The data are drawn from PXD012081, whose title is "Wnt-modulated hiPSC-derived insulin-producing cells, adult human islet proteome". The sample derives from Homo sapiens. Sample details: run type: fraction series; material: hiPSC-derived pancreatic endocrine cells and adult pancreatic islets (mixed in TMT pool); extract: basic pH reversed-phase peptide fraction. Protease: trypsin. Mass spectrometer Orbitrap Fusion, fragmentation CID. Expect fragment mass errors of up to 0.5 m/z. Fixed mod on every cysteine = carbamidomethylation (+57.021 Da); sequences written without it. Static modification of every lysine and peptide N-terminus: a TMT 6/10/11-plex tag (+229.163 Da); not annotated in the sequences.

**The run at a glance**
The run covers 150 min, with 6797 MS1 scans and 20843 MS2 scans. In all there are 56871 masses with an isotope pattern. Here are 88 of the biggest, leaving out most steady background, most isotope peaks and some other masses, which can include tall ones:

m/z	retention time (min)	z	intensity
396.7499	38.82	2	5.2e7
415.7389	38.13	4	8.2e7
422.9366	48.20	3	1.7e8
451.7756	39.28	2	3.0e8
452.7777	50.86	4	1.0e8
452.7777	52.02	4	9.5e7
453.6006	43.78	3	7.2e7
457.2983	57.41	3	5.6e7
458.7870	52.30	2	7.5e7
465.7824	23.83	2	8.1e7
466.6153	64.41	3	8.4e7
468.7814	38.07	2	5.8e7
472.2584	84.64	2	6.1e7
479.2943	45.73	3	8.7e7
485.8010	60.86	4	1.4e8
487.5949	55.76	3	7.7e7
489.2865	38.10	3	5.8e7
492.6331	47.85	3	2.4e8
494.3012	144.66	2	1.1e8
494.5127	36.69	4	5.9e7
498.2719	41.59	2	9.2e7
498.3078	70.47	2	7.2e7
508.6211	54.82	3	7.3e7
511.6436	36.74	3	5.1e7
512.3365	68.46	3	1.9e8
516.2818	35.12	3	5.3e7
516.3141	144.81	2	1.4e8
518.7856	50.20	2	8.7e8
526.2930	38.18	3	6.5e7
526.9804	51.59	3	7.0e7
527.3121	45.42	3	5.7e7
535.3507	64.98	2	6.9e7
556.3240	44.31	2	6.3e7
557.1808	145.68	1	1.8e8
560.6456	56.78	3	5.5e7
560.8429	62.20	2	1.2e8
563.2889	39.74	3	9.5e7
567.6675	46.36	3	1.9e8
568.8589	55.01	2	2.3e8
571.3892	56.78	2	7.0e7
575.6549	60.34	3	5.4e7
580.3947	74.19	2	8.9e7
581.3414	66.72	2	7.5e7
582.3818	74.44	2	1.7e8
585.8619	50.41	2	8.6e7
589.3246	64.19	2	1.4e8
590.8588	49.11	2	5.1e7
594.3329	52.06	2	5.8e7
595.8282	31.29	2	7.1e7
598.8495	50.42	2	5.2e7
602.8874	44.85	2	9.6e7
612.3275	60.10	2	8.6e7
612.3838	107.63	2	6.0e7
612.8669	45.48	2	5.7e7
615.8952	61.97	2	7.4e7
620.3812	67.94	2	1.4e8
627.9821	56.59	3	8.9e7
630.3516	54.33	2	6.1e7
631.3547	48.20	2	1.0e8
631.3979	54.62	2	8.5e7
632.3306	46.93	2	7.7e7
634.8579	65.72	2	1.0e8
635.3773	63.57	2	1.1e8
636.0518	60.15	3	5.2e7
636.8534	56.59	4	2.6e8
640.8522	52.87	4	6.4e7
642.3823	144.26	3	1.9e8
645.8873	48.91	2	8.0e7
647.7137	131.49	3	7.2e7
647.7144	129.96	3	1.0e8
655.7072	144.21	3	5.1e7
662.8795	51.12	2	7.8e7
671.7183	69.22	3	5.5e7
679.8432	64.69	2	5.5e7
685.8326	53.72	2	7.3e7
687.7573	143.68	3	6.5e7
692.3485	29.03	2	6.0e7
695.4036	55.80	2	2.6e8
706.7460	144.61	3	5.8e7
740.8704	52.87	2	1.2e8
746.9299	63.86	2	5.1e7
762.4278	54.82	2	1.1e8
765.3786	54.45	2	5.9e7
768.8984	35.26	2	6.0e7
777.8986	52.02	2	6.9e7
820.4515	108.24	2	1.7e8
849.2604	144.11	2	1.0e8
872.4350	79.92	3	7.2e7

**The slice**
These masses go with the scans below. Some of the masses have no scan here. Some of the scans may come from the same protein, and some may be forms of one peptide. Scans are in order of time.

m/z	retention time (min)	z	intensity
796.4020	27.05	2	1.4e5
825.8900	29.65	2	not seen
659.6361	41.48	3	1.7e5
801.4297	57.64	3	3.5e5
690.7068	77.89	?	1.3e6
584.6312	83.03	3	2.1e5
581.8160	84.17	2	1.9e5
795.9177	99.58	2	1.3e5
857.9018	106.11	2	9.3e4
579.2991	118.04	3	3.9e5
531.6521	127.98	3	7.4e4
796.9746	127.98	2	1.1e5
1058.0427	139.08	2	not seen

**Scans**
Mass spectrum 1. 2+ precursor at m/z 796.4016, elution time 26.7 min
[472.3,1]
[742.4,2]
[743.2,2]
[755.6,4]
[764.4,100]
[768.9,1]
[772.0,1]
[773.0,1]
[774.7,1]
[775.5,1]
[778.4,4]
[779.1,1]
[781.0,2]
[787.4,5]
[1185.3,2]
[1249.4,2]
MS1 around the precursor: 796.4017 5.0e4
Match: IEETM(+15.99)NQASPAR - 90%
From: Calcium-dependent secretion activator 2 (CADPS2, Q86UW7)
Fragment matches:
y7: 743.2
prec-18^2: 787.4

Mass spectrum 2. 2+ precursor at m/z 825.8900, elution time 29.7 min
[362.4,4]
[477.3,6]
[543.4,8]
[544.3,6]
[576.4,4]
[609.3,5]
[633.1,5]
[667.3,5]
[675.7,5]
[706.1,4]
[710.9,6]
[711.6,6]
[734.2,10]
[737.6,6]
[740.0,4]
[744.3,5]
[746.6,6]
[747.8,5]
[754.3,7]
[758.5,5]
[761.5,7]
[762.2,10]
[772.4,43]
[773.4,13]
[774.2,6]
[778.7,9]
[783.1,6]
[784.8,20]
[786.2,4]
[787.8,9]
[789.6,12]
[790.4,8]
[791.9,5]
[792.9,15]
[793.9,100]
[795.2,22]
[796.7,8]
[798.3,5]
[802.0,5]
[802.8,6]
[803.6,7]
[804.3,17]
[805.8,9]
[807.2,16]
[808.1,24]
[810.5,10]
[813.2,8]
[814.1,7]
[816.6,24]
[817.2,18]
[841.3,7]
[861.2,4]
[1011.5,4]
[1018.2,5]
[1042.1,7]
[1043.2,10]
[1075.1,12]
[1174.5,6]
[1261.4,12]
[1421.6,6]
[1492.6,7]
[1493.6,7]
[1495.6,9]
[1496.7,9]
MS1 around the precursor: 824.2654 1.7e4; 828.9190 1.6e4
Match: CSVGTYNSSGAYR - 90%
From: Unconventional myosin-X (MYO10, Q9HD67)
Fragment matches:
b2: 477.3
b3: 576.4
b4: 633.1
b5: 734.2
y7: 754.3
prec-18^2: 816.6
b7: 1011.5
y10: 1075.1
y11: 1174.5
y12: 1261.4

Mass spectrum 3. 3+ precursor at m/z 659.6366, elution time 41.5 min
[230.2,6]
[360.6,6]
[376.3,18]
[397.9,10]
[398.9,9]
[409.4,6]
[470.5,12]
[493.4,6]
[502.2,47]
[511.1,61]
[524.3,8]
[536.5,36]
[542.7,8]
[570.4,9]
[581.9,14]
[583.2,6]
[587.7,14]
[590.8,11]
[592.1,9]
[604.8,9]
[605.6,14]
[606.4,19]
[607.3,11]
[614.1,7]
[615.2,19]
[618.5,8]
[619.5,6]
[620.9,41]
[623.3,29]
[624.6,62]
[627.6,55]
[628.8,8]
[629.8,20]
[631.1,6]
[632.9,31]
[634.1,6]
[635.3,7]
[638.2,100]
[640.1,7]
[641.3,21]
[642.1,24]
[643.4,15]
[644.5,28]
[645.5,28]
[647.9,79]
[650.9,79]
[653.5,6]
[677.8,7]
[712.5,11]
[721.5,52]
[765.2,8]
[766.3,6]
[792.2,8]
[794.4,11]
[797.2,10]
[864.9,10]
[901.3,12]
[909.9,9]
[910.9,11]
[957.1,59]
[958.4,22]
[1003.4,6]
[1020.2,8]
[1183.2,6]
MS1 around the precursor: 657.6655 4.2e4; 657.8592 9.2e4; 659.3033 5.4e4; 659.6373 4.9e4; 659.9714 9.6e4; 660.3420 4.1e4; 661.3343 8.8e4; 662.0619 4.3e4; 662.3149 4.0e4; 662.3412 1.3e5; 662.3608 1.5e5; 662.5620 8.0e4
Match: YMN(+0.98)GTCPEGNSCK - 85%
From: Zinc finger CCCH domain-containing protein 7A (ZC3H7A, Q8IWR0)
Fragment matches:
y1: 376.3
y5^2: 397.9
b6-18^2: 470.5
y7^2: 511.1
b2: 524.3
y2: 536.5
y8-18^2: 581.9
b8-18^2: 583.2
y8^2: 590.8
b8^2: 592.1
y3-17: 606.4
b9^2: 620.9
y3: 623.3
y9^2: 641.3
b10^2: 677.8
b11-18^2: 712.5
b11^2: 721.5
b12-18^2: 792.2
y5: 794.4
b5: 797.2
y7-17: 1003.4

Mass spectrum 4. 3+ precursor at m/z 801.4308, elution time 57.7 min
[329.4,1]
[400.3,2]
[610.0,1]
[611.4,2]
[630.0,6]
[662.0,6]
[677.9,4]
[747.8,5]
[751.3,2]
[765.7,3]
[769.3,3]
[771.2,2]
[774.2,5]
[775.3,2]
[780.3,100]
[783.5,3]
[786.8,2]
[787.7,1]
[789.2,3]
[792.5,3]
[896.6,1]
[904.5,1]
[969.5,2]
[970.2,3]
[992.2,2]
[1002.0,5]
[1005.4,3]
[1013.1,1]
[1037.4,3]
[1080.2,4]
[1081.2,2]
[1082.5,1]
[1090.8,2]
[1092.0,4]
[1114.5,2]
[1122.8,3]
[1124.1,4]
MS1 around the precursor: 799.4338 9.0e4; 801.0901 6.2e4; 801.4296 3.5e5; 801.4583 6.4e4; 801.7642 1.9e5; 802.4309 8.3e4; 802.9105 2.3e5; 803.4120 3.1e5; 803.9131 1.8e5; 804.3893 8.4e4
Match: VAPNPTGVDSAM(+15.99)KEEVQR - 90%
From: Epidermal growth factor-like protein 7 (EGFL7, Q9UHF1)
Fragment matches:
y9^2: 662.0
b6-17: 792.5
y16^2: 1002.0
b17^2: 1114.5

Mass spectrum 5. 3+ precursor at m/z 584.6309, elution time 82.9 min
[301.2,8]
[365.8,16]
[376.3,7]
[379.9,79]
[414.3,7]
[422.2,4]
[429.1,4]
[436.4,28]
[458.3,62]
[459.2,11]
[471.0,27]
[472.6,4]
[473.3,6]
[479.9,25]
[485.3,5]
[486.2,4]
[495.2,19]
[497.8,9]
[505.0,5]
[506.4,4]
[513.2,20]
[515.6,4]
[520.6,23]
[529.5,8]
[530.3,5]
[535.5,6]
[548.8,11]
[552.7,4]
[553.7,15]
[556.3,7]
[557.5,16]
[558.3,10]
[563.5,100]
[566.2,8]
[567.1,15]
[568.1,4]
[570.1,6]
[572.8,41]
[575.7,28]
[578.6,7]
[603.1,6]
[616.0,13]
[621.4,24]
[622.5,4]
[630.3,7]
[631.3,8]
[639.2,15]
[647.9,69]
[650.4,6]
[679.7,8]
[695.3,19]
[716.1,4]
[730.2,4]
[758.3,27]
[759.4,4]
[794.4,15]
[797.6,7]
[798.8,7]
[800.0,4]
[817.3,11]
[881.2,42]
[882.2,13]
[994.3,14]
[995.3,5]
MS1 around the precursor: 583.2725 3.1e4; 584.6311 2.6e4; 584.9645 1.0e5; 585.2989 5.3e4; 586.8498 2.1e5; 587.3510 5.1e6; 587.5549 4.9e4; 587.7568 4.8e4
Match: LDYHISVQNMM(+15.99)R - 65% or LDYHISVQNM(+15.99)MR - 35%
Positional isomers that this scan does not fully resolve.
From: ATP synthase peripheral stalk subunit b, mitochondrial (ATP5PB, P24539)
Fragment matches (top candidate):
b4^2: 379.9
b5^2: 436.4
b2: 458.3
b2+i: 459.2
b6-18^2 or y11^3: 471.0
b6^2: 479.9
y8^2: 497.8
b7^2: 529.5
y9^2: 566.2
y4: 567.1
y4+i: 568.1
b3: 621.4
b3+i: 622.5
y10^2: 647.9
b9^2: 650.4
y5: 695.3
b4: 758.3
b4+i: 759.4
y6: 794.4
y7: 881.2
y7+i: 882.2
y8: 994.3
y8+i: 995.3

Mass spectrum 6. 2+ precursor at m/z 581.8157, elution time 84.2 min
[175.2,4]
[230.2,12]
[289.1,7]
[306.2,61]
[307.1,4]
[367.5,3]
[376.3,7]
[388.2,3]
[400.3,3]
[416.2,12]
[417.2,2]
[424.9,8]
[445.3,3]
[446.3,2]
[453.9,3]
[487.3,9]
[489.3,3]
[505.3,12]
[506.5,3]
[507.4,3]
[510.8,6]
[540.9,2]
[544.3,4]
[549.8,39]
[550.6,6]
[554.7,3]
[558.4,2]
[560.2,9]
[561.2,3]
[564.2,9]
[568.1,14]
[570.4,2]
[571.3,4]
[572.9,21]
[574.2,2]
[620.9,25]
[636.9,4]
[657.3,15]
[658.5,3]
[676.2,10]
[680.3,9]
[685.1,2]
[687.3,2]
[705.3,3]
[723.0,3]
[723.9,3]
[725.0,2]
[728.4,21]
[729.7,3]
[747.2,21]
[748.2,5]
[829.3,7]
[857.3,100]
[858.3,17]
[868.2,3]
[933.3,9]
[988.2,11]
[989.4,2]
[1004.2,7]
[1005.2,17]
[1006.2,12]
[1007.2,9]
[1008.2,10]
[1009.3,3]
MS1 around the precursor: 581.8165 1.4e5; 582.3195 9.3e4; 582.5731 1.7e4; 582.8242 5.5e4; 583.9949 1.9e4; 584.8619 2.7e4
Match: WAGLAEMR - 99%
From: Ubiquitin thioesterase otulin (OTULIN, Q96BN8)
Fragment matches:
y1: 175.2
y2-17: 289.1
y2: 306.2
a1: 388.2
b1: 416.2
b2: 487.3
b3: 544.3
prec-18^2: 572.9
b4: 657.3
b4+i: 658.5
y6: 676.2
b5: 728.4
y7: 747.2
y7+i: 748.2
b6: 857.3
b6+i: 858.3
b7: 988.2
b7+i: 989.4

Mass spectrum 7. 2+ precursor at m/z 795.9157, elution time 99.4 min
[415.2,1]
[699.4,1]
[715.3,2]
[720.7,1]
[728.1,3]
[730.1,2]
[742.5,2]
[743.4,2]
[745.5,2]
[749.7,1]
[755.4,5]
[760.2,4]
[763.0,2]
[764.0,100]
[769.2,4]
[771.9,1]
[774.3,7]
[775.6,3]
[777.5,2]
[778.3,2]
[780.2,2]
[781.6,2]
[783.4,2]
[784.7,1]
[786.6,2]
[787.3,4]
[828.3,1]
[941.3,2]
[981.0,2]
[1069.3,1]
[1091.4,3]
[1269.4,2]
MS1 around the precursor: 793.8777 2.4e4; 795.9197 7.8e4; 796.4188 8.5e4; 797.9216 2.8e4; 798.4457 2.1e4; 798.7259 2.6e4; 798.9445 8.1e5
Match: NAWNIIQAEM(+15.99)R - 90%
From: Tetraspanin-9 (TSPAN9, O75954)
Fragment matches:
prec-18^2: 786.6
b9: 1269.4

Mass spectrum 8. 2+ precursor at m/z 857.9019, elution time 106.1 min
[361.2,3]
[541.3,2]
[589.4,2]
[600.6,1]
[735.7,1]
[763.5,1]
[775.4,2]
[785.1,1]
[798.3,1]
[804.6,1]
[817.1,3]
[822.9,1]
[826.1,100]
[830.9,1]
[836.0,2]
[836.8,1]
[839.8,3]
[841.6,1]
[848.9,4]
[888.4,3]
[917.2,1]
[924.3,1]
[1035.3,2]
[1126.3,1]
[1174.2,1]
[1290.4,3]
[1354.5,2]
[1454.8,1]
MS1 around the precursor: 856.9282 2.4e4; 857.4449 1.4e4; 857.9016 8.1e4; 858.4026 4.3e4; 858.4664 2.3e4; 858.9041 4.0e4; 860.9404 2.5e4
Match: ETEWLFGM(+15.99)DEGR - 90%
From: eEF1A lysine and N-terminal methyltransferase (METTL13, Q8N6R0)
Fragment matches:
y3: 361.2
b3: 589.4
prec-18^2: 848.9
b5: 888.4
b6: 1035.3
b9: 1354.5

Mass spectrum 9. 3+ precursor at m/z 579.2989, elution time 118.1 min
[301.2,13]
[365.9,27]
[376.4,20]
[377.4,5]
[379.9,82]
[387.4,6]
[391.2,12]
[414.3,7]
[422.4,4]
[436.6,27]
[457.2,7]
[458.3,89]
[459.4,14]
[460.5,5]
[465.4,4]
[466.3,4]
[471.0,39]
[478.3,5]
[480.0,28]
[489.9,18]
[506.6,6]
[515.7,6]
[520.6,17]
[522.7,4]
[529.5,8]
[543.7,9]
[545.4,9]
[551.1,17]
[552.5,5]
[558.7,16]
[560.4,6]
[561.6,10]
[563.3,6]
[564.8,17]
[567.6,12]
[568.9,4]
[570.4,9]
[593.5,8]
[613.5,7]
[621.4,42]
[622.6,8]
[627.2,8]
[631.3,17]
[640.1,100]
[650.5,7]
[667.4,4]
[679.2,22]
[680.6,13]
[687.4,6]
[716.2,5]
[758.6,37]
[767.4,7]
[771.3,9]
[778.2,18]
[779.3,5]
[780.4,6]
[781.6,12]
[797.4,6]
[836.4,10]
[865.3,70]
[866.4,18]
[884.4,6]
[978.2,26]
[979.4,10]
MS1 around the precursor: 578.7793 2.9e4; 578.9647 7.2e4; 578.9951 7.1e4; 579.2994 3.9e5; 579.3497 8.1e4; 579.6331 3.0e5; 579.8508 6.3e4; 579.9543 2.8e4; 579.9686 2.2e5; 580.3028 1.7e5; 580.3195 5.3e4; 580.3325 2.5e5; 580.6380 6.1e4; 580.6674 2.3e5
Match: LDYHISVQNMMR - 99%
From: ATP synthase peripheral stalk subunit b, mitochondrial (ATP5PB, P24539)
Fragment matches:
b4^2: 379.9
b2: 458.3
b2+i: 459.4
b6-18^2: 471.0
b6^2: 480.0
y8^2: 489.9
y4: 551.1
y9^2: 558.7
b8^2: 593.5
b3: 621.4
b3+i: 622.6
y10^2: 640.1
b9^2: 650.5
y5: 679.2
y6: 778.2
y6+i: 779.3
b11^2: 781.6
y7: 865.3
y7+i: 866.4
y8: 978.2
y8+i: 979.4

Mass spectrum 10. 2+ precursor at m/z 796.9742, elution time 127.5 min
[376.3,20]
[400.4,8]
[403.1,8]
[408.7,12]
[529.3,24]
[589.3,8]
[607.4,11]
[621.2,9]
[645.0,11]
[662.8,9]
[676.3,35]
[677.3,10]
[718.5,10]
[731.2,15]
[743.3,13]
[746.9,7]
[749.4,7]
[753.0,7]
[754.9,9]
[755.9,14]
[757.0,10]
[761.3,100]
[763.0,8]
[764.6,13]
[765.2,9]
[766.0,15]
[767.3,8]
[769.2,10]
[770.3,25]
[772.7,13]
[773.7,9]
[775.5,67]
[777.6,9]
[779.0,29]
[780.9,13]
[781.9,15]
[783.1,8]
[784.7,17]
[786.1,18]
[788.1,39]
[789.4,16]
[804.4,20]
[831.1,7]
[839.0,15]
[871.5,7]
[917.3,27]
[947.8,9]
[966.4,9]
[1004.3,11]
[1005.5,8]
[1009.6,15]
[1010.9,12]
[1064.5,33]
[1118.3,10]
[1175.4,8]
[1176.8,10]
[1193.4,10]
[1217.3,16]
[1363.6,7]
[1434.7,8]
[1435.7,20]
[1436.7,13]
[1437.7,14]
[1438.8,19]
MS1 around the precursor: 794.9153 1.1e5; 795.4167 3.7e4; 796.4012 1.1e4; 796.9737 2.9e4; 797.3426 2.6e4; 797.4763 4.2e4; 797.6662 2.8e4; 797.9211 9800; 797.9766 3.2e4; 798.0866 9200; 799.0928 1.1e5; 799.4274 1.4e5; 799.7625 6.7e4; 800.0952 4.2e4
Match: GLEFQISNVK - 99%
From: Nuclear valosin-containing protein-like (NVL, O15381)
Fragment matches:
y1: 376.3
b3: 529.3
y3: 589.3
y4 or b4: 676.3
prec-18^2: 788.1
y5: 789.4
b5: 804.4
b6 or y6: 917.3
b7: 1004.3
b7+i: 1005.5
y7: 1064.5

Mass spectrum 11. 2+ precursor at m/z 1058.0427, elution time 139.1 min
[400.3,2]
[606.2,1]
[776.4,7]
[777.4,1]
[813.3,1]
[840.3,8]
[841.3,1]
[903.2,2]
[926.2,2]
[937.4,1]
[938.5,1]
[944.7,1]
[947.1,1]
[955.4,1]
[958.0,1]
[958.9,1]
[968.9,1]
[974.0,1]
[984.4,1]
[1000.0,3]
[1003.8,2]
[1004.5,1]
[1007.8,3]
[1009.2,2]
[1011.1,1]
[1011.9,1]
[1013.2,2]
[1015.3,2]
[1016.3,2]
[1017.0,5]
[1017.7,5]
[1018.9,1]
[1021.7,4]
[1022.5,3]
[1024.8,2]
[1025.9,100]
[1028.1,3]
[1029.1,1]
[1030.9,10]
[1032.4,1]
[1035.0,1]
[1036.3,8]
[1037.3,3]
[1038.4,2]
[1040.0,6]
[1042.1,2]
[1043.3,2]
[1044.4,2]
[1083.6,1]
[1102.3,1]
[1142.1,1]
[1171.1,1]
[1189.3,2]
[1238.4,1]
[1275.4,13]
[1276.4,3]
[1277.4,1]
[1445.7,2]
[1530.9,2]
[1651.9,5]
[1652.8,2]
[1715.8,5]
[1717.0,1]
Match: GLPQSTISFDGIYANM(+15.99)R - 90%
From: Ataxin-2 (ATXN2, Q99700)
Fragment matches:
b2: 400.3
y7: 840.3
y7+i: 841.3
b7: 926.2
y10: 1189.3
b10: 1275.4
b10+i: 1276.4
y15: 1715.8
y15+i: 1717.0

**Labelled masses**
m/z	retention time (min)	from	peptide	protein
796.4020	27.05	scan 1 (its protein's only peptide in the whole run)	IEETM(+15.99)NQASPAR	CADPS2 (rests on one peptide)
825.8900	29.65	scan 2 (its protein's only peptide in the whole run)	CSVGTYNSSGAYR	MYO10 (rests on one peptide)
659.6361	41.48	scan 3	YMN(+0.98)GTCPEGNSCK	ZC3H7A
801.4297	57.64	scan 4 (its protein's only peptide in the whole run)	VAPNPTGVDSAM(+15.99)KEEVQR	EGFL7 (rests on one peptide)
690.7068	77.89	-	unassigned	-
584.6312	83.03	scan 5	LDYHISVQNMM(+15.99)R (site uncertain)	ATP5PB
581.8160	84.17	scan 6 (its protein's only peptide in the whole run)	WAGLAEMR	OTULIN (rests on one peptide)
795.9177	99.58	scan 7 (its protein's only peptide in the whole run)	NAWNIIQAEM(+15.99)R	TSPAN9 (rests on one peptide)
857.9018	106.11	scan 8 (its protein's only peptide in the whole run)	ETEWLFGM(+15.99)DEGR	METTL13 (rests on one peptide)
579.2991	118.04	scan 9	LDYHISVQNMMR	ATP5PB
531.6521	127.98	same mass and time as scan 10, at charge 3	GLEFQISNVK	NVL
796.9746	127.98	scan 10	GLEFQISNVK	NVL
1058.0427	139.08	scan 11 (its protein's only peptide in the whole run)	GLPQSTISFDGIYANM(+15.99)R	ATXN2 (rests on one peptide)